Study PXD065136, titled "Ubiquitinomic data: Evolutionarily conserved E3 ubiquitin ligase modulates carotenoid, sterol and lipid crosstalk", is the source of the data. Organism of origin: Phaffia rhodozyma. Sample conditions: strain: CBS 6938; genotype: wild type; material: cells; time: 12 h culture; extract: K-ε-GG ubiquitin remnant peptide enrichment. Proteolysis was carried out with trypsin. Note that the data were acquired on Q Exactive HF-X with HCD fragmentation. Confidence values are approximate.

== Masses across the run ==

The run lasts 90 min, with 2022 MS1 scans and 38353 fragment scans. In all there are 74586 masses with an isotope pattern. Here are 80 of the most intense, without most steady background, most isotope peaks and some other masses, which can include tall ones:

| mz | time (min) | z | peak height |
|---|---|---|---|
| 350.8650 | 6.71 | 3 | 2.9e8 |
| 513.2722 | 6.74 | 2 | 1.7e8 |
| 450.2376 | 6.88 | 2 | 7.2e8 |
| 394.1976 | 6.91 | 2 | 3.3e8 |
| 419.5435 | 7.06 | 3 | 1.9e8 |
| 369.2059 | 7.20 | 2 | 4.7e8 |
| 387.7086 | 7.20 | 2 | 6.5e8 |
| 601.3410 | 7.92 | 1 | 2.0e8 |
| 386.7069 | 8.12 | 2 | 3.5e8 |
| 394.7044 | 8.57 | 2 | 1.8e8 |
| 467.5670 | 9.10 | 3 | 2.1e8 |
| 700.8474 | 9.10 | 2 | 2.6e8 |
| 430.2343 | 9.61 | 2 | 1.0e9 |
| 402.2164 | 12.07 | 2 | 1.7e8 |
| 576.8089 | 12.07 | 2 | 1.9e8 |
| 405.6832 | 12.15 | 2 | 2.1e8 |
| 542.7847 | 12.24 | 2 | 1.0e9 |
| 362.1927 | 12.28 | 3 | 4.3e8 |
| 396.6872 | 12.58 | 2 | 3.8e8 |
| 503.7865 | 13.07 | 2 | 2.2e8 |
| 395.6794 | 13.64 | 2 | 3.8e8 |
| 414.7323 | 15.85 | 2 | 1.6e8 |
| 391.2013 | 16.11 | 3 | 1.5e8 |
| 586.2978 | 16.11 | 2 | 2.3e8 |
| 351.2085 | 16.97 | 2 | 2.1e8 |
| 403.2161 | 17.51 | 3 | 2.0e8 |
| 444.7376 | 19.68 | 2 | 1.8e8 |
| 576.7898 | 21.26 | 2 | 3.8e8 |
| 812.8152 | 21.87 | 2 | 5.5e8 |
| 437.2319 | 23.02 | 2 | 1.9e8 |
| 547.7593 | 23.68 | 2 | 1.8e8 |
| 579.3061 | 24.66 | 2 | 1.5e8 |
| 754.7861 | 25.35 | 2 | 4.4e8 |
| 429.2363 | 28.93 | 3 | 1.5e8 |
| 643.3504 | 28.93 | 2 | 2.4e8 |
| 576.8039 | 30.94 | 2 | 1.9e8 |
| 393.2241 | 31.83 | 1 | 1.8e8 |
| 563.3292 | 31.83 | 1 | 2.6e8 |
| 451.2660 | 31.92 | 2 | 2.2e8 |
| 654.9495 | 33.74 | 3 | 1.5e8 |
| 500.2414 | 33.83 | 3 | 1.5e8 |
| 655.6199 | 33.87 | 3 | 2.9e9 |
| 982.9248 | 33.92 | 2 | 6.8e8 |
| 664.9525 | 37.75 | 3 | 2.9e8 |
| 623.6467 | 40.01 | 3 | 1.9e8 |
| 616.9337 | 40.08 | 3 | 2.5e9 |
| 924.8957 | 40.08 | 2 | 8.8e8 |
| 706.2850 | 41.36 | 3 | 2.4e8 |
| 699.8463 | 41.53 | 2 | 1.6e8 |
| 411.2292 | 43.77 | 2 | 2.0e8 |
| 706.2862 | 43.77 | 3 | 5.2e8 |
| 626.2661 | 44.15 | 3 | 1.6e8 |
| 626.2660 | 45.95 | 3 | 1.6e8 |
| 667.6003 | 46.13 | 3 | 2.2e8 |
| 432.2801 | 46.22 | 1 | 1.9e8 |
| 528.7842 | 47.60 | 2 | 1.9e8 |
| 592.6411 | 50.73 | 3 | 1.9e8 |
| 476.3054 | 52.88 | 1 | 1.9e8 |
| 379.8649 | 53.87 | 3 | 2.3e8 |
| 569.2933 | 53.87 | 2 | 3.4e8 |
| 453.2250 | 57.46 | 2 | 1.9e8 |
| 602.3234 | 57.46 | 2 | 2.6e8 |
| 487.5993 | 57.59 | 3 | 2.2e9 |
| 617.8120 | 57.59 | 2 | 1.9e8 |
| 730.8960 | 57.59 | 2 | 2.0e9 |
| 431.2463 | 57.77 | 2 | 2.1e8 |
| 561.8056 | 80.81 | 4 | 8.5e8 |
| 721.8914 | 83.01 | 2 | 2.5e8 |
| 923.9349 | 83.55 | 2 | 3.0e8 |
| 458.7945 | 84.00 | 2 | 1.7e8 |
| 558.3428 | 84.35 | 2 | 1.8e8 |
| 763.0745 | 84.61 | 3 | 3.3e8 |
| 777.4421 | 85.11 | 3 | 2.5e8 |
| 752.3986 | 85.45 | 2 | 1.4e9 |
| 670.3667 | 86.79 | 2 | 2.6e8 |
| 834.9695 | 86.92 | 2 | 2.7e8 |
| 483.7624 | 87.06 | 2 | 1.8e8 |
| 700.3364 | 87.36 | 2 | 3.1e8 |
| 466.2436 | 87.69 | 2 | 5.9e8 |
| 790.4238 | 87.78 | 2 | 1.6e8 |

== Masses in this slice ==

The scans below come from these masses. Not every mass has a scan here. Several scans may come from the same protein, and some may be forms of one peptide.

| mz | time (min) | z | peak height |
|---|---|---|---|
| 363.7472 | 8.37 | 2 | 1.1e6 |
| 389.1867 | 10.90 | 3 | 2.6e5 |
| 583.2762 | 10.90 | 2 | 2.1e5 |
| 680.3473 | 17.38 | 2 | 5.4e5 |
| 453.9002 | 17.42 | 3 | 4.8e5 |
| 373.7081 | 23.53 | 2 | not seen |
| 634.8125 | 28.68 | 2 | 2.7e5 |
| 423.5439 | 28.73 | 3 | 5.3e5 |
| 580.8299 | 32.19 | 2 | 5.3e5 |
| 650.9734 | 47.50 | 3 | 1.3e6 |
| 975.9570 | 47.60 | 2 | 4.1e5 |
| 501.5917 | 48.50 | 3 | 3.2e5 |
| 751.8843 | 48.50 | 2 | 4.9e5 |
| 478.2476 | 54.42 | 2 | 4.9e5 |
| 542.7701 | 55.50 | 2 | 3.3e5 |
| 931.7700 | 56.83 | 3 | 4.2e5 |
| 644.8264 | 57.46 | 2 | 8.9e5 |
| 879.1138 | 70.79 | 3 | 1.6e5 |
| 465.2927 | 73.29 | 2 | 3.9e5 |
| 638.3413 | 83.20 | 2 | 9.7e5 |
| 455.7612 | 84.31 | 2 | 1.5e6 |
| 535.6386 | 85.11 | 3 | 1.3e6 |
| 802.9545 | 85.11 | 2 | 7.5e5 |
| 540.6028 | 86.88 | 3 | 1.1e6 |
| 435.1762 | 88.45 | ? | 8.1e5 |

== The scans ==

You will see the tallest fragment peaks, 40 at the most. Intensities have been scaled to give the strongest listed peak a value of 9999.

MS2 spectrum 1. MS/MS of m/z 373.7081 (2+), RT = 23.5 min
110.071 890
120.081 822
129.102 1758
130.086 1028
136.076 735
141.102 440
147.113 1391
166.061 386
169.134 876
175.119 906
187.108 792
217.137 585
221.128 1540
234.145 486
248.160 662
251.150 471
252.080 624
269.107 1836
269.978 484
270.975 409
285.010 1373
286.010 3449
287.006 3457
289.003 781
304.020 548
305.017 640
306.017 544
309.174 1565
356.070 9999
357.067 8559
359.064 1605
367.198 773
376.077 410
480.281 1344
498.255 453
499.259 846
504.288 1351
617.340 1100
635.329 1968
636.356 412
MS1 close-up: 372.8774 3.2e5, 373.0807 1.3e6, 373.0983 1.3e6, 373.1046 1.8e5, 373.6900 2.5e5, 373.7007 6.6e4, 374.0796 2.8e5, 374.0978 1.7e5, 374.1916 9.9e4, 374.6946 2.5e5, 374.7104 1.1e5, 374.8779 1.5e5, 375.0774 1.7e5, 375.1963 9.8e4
Ion assignments: nothing assigned
Assignment: no reliable match

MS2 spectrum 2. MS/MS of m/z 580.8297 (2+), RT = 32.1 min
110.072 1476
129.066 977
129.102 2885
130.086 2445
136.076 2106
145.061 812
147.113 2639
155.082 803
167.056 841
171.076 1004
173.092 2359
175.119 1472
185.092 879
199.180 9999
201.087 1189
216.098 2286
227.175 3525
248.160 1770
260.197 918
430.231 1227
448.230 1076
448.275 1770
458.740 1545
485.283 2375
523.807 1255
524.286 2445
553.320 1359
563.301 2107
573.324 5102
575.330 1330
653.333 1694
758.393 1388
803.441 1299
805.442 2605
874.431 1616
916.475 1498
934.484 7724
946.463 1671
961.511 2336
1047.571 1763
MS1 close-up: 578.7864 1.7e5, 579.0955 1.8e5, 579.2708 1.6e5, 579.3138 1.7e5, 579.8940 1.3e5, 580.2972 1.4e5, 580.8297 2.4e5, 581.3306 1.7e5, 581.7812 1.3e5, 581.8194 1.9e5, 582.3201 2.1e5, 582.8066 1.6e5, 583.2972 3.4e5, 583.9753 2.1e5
Ion assignments:
| m/z | ion |
|---|---|
| 129.102 | y(1)-H2O |
| 130.086 | y(1)-NH3 |
| 147.113 | y(1) |
| 199.180 | a(2) |
| 227.175 | b(2) |
| 248.160 | y(2) |
| 448.275 | y(4) |
| 458.740 | y(7)-H2O^2 |
| 524.286 | y(8)^2 |
| 563.301 | y(5) |
| 805.442 | y(6) |
| 916.475 | y(7)-H2O |
| 934.484 | y(7) |
| 1047.571 | y(8) |
Assignment: LLEK[GG]DSLTK, probability 99%

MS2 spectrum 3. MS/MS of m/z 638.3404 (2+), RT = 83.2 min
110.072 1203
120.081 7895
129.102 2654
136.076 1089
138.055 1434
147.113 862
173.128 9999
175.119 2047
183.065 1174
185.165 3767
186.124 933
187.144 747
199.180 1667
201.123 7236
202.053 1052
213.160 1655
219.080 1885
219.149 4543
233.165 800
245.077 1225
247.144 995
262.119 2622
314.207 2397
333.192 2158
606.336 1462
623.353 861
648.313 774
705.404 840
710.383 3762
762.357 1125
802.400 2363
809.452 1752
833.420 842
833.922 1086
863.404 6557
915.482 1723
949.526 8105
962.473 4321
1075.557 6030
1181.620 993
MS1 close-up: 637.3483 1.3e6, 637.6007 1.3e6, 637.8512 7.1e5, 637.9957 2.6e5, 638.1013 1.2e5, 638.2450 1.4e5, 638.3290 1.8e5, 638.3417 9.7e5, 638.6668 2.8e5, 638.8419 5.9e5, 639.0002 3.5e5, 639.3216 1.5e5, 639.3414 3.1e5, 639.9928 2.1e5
Ion assignments:
| m/z | ion |
|---|---|
| 120.081 | imm F |
| 136.076 | imm Y |
| 173.128 | a(2) |
| 175.119 | y(1) |
| 185.165 | internal VL-CO |
| 201.123 | b(2) |
| 213.160 | internal VL |
| 314.207 | b(3) |
| 648.313 | y(4) |
| 762.357 | y(5) |
| 863.404 | y(6) |
| 962.473 | y(7) |
| 1075.557 | y(8) |
Assignment: TVLVTNYFYR, probability 99%

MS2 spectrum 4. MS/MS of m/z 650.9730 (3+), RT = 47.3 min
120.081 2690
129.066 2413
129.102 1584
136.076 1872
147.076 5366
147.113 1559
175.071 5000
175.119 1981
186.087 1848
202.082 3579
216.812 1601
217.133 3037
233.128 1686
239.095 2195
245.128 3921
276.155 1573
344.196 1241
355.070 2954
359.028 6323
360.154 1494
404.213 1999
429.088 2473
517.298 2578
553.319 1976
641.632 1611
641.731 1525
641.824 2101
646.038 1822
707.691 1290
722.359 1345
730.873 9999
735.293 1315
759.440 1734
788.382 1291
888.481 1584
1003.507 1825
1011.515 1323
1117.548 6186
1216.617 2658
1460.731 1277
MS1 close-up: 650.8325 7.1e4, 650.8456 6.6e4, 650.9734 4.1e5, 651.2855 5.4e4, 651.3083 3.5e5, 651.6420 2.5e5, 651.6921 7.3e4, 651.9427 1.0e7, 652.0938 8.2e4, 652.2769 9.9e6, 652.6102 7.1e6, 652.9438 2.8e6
Ion assignments:
| m/z | ion |
|---|---|
| 120.081 | imm F |
| 129.102 | y(1)-H2O |
| 147.076 | a(2) |
| 147.113 | y(1) |
| 175.071 | b(2) |
| 202.082 | internal SN |
| 217.133 | internal PF-CO |
| 245.128 | internal PF |
| 276.155 | y(2) |
| 344.196 | internal PFV |
| 360.154 | internal DPF |
| 404.213 | y(3) |
| 517.298 | y(4) |
| 722.359 | y(11)-NH3^2 |
| 730.873 | y(11)^2 |
| 735.293 | b(7) |
| 759.440 | y(5) |
| 788.382 | y(12)^2 |
| 888.481 | y(6) |
| 1003.507 | y(7) |
| 1117.548 | y(8) |
| 1216.617 | y(9) |
| 1460.731 | y(11) |
Assignment: SSNSDPFVNDEK[GG]IQEK, probability 99%

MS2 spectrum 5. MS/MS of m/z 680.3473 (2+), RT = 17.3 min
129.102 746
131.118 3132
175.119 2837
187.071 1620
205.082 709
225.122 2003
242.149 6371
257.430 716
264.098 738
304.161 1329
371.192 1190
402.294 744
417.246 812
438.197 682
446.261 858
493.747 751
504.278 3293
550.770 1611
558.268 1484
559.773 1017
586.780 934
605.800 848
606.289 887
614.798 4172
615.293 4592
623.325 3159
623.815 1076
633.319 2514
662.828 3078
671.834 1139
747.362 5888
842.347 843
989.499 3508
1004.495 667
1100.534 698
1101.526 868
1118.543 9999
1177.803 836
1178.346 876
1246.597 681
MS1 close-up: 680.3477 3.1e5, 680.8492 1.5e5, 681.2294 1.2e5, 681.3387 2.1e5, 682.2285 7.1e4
Ion assignments:
| m/z | ion |
|---|---|
| 175.119 | y(1) |
| 225.122 | b(2)-NH3 |
| 242.149 | b(2) |
| 304.161 | y(2) |
| 371.192 | b(3) |
| 417.246 | y(3) |
| 504.278 | y(4) |
| 550.770 | y(8)-H2O^2 |
| 559.773 | y(8)^2 |
| 614.798 | y(9)-H2O^2 |
| 615.293 | y(9)-NH3^2 |
| 633.319 | y(5) |
| 671.834 | precursor-NH3^2 |
| 747.362 | y(6) |
| 989.499 | y(7) |
| 1100.534 | y(8)-H2O |
| 1101.526 | y(8)-NH3 |
| 1118.543 | y(8) |
| 1246.597 | y(9) |
Assignment: IQEK[GG]NESLER, probability 99%

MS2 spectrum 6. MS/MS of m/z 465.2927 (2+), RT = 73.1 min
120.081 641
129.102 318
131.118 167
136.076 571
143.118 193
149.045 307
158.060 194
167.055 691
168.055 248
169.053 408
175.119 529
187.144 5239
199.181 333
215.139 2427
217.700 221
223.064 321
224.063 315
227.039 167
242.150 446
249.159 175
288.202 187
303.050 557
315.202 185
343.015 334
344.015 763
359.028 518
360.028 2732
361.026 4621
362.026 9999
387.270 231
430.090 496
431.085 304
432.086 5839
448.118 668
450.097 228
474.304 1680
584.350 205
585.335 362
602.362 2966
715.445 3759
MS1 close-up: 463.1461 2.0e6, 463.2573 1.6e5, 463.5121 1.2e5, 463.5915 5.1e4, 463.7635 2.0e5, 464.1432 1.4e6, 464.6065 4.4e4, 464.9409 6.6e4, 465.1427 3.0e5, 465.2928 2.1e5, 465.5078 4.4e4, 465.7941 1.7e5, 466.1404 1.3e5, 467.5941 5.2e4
Ion assignments:
| m/z | ion |
|---|---|
| 175.119 | y(1) |
| 187.144 | a(2) |
| 215.139 | b(2) |
| 288.202 | y(2) |
| 387.270 | y(3) |
| 474.304 | y(4) |
| 584.350 | y(5)-H2O |
| 585.335 | y(5)-NH3 |
| 602.362 | y(5) |
| 715.445 | y(6) |
Assignment: TLIQSVLR, probability 99%

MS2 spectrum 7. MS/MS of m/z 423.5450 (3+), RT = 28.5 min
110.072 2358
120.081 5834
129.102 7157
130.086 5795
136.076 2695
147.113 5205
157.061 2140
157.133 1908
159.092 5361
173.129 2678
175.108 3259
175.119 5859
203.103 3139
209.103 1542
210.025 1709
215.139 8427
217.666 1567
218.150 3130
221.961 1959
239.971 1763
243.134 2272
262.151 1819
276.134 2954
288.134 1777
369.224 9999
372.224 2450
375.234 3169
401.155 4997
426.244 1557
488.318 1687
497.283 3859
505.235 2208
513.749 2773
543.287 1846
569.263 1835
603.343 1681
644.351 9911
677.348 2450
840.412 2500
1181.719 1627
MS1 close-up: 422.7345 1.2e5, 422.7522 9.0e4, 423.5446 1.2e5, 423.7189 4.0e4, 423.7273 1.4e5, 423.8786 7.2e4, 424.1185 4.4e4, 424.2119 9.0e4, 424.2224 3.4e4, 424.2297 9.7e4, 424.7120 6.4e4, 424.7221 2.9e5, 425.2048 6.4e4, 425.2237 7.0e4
Ion assignments:
| m/z | ion |
|---|---|
| 110.072 | imm H |
| 129.102 | y(1)-H2O |
| 130.086 | y(1)-NH3 |
| 136.076 | imm Y |
| 147.113 | y(1) |
| 159.092 | imm W |
| 215.139 | a(2) |
| 218.150 | y(2) |
| 243.134 | b(2) |
| 426.244 | y(4) |
| 505.235 | y(8)-NH3^2 |
| 513.749 | y(8)^2 |
| 569.263 | y(9)-H2O^2 |
| 677.348 | y(6) |
| 840.412 | y(7) |
Assignment: LEWYNHAHAK, probability 99%

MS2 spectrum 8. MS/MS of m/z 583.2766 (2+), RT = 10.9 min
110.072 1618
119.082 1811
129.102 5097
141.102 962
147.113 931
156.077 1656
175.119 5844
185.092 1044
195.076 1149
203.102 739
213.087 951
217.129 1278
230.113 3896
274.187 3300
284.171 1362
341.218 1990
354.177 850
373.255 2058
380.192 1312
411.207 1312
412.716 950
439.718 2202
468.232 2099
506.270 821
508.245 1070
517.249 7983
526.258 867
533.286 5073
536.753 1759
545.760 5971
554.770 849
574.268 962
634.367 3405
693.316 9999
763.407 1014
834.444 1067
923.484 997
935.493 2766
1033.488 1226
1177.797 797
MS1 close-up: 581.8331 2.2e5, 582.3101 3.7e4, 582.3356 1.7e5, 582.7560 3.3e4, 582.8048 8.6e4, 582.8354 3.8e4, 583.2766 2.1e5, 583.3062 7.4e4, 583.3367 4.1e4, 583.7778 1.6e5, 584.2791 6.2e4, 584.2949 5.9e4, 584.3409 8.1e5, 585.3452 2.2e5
Ion assignments:
| m/z | ion |
|---|---|
| 175.119 | y(1) |
| 203.102 | a(2) |
| 213.087 | b(2)-H2O |
| 274.187 | y(2) |
| 373.255 | y(3) |
| 468.232 | y(6)^2 |
| 533.286 | y(4) |
| 574.268 | precursor-H2O^2 |
| 693.316 | y(5) |
Assignment: ETK[GG]C[Carbamidomethyl]C[Carbamidomethyl]VVR, probability 98%

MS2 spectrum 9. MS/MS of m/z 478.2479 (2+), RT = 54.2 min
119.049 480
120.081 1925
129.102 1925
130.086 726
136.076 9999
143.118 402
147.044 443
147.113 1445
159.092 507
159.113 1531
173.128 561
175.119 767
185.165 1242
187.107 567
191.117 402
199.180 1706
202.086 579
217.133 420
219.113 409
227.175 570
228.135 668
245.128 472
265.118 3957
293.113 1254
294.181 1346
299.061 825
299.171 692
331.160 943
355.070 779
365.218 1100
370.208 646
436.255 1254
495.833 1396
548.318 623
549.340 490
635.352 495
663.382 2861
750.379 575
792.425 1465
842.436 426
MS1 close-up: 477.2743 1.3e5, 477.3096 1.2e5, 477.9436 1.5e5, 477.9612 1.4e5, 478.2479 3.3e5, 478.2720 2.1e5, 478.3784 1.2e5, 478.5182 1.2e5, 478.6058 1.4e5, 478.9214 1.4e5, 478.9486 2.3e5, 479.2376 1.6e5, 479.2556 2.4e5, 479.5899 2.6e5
Ion assignments:
| m/z | ion |
|---|---|
| 120.081 | imm F |
| 129.102 | y(1)-H2O |
| 130.086 | y(1)-NH3 |
| 136.076 | imm Y |
| 147.113 | y(1) |
| 191.117 | internal AF-CO |
| 219.113 | internal AF |
| 228.135 | internal NL |
| 265.118 | a(2) |
| 293.113 | b(2) |
| 294.181 | y(2) |
| 299.171 | internal NLA |
| 365.218 | y(3) |
| 370.208 | internal NLAA |
| 436.255 | y(4) |
| 549.340 | y(5) |
| 663.382 | y(6) |
| 792.425 | y(7) |
Assignment: YENLAAFK, probability 99%

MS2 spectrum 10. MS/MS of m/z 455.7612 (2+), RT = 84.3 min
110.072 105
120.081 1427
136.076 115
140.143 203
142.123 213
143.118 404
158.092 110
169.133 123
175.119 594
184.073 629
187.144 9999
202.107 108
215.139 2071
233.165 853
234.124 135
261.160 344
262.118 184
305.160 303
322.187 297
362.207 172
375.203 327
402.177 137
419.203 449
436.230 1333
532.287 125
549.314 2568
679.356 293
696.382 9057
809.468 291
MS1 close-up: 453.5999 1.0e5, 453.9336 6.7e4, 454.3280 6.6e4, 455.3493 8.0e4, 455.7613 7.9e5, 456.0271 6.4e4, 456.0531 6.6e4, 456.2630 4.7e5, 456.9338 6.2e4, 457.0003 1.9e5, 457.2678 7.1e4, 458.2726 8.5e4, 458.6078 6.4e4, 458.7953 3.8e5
Ion assignments:
| m/z | ion |
|---|---|
| 120.081 | imm F |
| 158.092 | y(1)-NH3 |
| 175.119 | y(1) |
| 187.144 | a(2) |
| 215.139 | b(2) |
| 233.165 | internal LF-CO |
| 234.124 | internal NF-CO |
| 261.160 | internal LF |
| 262.118 | internal NF |
| 305.160 | y(2)-NH3 |
| 322.187 | y(2) |
| 362.207 | b(3) |
| 375.203 | internal FLN |
| 419.203 | y(3)-NH3 |
| 436.230 | y(3) |
| 532.287 | y(4)-NH3 |
| 549.314 | y(4) |
| 679.356 | y(5)-NH3 |
| 696.382 | y(5) |
| 809.468 | y(6) |
Assignment: TLFLNFR, probability 99%

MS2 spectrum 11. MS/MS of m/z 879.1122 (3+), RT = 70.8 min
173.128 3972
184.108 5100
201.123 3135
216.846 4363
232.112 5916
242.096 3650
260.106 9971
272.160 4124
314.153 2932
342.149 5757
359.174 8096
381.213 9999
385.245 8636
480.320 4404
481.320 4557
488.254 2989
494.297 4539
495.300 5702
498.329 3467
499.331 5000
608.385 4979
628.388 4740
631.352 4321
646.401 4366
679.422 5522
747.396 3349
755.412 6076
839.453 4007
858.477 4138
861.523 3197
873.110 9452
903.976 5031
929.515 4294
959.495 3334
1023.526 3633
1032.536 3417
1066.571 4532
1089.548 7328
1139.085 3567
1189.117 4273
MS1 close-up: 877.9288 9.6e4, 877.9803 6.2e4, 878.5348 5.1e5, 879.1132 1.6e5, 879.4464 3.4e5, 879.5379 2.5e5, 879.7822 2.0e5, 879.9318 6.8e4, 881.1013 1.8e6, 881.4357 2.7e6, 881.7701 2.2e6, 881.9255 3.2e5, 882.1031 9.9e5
Ion assignments:
| m/z | ion |
|---|---|
| 232.112 | a(2) |
| 242.096 | b(2)-H2O |
| 260.106 | b(2) |
| 342.149 | b(3)-NH3 |
| 359.174 | b(3) |
| 631.352 | y(5) |
| 747.396 | y(13)^2 |
| 839.453 | y(15)^2 |
| 858.477 | y(7) |
| 873.110 | precursor-H2O^3 |
| 903.976 | y(16)^2 |
| 929.515 | y(8) |
| 959.495 | y(17)-NH3^2 |
| 1023.526 | y(18)-NH3^2 |
| 1066.571 | y(9) |
| 1089.548 | y(19)^2 |
| 1139.085 | y(20)^2 |
Assignment: QMVVDQQEALLDQAHANLGGQK[GG]K, probability 70%; alternatively QMVVDQQEALLDQAHANLGGQKK[GG], probability 15%
Positional isomers that this scan does not fully resolve.

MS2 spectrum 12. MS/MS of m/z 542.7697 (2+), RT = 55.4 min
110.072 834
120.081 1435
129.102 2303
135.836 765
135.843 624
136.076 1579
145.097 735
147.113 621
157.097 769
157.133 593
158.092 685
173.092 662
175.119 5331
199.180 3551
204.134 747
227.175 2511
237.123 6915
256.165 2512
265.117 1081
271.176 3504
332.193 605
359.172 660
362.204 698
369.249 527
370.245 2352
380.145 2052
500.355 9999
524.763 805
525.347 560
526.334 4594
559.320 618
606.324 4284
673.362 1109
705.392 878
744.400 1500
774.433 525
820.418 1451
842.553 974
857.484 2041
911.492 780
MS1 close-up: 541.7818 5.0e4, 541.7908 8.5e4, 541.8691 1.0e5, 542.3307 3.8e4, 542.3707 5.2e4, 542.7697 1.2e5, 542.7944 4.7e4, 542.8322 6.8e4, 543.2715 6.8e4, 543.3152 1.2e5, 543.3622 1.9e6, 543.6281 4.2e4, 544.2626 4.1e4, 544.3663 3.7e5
Ion assignments:
| m/z | ion |
|---|---|
| 120.081 | imm F |
| 129.102 | y(1)-H2O |
| 136.076 | imm Y |
| 147.113 | y(1) |
| 237.123 | a(2) |
| 265.117 | b(2) |
| 359.172 | internal PFN |
| 362.204 | y(3) |
| 380.145 | b(3) |
| 606.324 | y(5) |
| 705.392 | y(6) |
| 820.418 | y(7) |
Assignment: TYDVPFNTK, probability 99%

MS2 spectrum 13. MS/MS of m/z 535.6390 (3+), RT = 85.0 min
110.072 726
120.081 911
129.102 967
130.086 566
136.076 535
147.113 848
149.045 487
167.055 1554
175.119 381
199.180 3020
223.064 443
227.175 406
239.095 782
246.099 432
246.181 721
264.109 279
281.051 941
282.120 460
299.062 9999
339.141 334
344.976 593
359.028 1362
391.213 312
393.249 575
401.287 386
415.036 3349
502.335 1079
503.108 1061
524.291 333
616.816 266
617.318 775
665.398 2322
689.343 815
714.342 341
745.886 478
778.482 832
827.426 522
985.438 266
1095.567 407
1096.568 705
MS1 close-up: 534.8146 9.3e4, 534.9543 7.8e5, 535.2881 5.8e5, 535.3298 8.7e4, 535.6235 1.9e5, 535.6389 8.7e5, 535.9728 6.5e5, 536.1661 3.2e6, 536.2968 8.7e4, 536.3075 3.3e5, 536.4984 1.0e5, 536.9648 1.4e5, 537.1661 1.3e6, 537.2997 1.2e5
Ion assignments:
| m/z | ion |
|---|---|
| 136.076 | imm Y |
| 175.119 | y(1) |
| 401.287 | y(3) |
| 502.335 | y(4) |
| 665.398 | y(5) |
| 714.342 | b(7) |
| 778.482 | y(6) |
| 827.426 | b(8) |
Assignment: SNKEPGTLIYTILR, probability 90%

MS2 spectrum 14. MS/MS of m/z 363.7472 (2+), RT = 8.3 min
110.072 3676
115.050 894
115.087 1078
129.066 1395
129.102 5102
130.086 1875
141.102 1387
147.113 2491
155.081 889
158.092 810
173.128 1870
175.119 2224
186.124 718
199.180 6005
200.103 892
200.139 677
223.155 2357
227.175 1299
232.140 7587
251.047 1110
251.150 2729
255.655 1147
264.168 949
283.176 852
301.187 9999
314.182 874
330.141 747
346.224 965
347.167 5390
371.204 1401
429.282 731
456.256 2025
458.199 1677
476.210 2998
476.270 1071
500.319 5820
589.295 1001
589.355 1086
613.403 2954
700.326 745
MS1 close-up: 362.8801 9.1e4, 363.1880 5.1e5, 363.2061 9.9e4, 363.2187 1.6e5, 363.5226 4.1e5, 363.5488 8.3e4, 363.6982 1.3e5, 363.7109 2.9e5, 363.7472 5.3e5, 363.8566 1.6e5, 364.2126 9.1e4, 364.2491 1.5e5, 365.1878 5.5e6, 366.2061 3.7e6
Ion assignments:
| m/z | ion |
|---|---|
| 129.102 | y(1)-H2O |
| 130.086 | y(1)-NH3 |
| 147.113 | y(1) |
| 186.124 | y(2)-H2O |
| 199.180 | a(2) |
| 227.175 | b(2) |
| 283.176 | y(3)-H2O |
| 301.187 | y(3) |
| 429.282 | y(4) |
| 500.319 | y(5) |
| 613.403 | y(6) |
Assignment: IIAKPGK, probability 95%

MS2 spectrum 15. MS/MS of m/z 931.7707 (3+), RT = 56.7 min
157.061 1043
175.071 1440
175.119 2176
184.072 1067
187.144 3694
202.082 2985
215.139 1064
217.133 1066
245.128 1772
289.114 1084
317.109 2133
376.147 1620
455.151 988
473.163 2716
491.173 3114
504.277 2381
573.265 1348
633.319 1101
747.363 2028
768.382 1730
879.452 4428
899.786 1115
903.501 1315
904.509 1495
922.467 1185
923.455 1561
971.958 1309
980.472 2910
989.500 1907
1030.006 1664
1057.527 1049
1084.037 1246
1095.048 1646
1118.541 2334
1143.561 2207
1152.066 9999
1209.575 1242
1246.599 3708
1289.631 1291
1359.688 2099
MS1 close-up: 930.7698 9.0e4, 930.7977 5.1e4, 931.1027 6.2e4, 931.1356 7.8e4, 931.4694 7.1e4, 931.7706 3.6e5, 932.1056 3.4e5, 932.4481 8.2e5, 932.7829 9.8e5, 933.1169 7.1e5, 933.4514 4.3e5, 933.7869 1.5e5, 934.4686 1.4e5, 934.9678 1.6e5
Ion assignments: nothing assigned
Assignment: no peptide assigned

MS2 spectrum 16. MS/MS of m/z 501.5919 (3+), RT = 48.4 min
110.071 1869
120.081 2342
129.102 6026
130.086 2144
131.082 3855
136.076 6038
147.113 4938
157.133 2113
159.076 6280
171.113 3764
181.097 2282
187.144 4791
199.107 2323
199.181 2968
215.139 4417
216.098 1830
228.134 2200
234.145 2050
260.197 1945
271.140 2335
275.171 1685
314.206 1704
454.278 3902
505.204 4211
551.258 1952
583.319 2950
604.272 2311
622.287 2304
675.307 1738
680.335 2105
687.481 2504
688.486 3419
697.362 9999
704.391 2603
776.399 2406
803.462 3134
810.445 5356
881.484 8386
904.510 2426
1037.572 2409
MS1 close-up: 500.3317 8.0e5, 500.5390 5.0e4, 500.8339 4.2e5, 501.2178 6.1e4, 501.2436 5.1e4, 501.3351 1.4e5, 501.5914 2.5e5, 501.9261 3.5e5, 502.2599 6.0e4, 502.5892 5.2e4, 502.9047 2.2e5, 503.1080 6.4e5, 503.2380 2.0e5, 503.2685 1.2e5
Ion assignments:
| m/z | ion |
|---|---|
| 110.071 | imm H |
| 129.102 | y(1)-H2O |
| 130.086 | y(1)-NH3 |
| 131.082 | a(2) |
| 136.076 | imm Y |
| 147.113 | y(1) |
| 159.076 | b(2) |
| 171.113 | internal VA |
| 216.098 | b(3) |
| 228.134 | internal LN |
| 260.197 | y(2) |
| 454.278 | y(4) |
| 505.204 | b(6)-H2O |
| 583.319 | y(5) |
| 604.272 | b(7)-H2O |
| 622.287 | b(7) |
| 675.307 | b(8)-H2O |
| 680.335 | y(6)-NH3 |
| 697.362 | y(6) |
| 810.445 | y(7) |
| 881.484 | y(8) |
| 1037.572 | y(10) |
Assignment: TGGSYGVALNEGHLK, probability 99%

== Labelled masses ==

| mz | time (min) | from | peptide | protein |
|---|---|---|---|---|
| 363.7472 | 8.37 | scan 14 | IIAKPGK | Dimeric alpha-beta barrel (A0A0F7SMF1) |
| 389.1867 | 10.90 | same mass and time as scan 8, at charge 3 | ETK[GG]C[Carbamidomethyl]C[Carbamidomethyl]VVR | Proteasome subunit beta (A0A0F7SQU6) |
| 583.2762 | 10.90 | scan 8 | ETK[GG]C[Carbamidomethyl]C[Carbamidomethyl]VVR | Proteasome subunit beta (A0A0F7SQU6) |
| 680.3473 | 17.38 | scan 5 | IQEK[GG]NESLER | Lysosomal dipeptide transporter MFSD1 (A0A0F7SLQ5) |
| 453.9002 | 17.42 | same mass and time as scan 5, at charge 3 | IQEK[GG]NESLER | Lysosomal dipeptide transporter MFSD1 (A0A0F7SLQ5) |
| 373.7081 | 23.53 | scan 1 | unknown | - |
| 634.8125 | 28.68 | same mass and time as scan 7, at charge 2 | LEWYNHAHAK | Proteasome subunit beta (A0A0F7SQU6) |
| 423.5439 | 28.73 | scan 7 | LEWYNHAHAK | Proteasome subunit beta (A0A0F7SQU6) |
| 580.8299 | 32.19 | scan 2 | LLEK[GG]DSLTK | OTU (Ovarian tumor)-like cysteine protease (A0A0F7SUI4) |
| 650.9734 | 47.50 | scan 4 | SSNSDPFVNDEK[GG]IQEK | Lysosomal dipeptide transporter MFSD1 (A0A0F7SLQ5) |
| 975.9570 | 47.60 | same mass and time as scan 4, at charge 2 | SSNSDPFVNDEK[GG]IQEK | Lysosomal dipeptide transporter MFSD1 (A0A0F7SLQ5) |
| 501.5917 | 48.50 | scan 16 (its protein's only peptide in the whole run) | TGGSYGVALNEGHLK | General transcription and DNA repair factor IIH (A0A0F7SUG9) (rests on one peptide) |
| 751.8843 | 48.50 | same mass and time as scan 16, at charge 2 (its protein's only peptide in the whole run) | TGGSYGVALNEGHLK | General transcription and DNA repair factor IIH (A0A0F7SUG9) (rests on one peptide) |
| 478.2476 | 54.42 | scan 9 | YENLAAFK | Dimeric alpha-beta barrel (A0A0F7SMF1) |
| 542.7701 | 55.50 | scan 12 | TYDVPFNTK | Transcription initiation factor TFIID subunit 2 (A0A0F7SEJ3) |
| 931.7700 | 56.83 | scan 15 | unknown | - |
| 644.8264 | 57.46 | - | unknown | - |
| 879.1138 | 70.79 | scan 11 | QMVVDQQEALLDQAHANLGGQK[GG]K (site uncertain) | OTU (Ovarian tumor)-like cysteine protease (A0A0F7SUI4) |
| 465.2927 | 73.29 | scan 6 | TLIQSVLR | Transcription initiation factor TFIID subunit 2 (A0A0F7SEJ3) |
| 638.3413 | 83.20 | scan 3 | TVLVTNYFYR | Transcription initiation factor TFIID subunit 2 (A0A0F7SEJ3) |
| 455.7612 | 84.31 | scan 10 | TLFLNFR | Transcription initiation factor TFIID subunit 2 (A0A0F7SEJ3) |
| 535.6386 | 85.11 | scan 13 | SNKEPGTLIYTILR | Dimeric alpha-beta barrel (A0A0F7SMF1) |
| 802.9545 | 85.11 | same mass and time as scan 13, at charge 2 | SNKEPGTLIYTILR | Dimeric alpha-beta barrel (A0A0F7SMF1) |
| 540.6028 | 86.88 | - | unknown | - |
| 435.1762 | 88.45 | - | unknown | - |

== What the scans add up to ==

- Scans 2 and 11: 2 peptides of OTU (Ovarian tumor)-like cysteine protease (A0A0F7SUI4, Phaffia rhodozyma). These scans cover residues 81-103 and 141-149 of its 315 residues.
- Scans 3, 6, 10 and 12: 4 peptides of Transcription initiation factor TFIID subunit 2 (A0A0F7SEJ3, Phaffia rhodozyma). These scans cover residues 59-65, 731-739, 869-878 and 1893-1900 of its 2122 residues.
- Scans 4 and 5: 2 peptides of Lysosomal dipeptide transporter MFSD1 (A0A0F7SLQ5, Phaffia rhodozyma). These scans cover residues 7-28 of its 479 residues.
- Scans 7 and 8: 2 peptides of Proteasome subunit beta (A0A0F7SQU6, Phaffia rhodozyma). These scans cover residues 74-83 and 251-258 of its 264 residues.
- Scans 9, 13 and 14: 3 peptides of Dimeric alpha-beta barrel (A0A0F7SMF1, Phaffia rhodozyma). These scans cover residues 22-28, 43-56 and 70-77 of its 112 residues.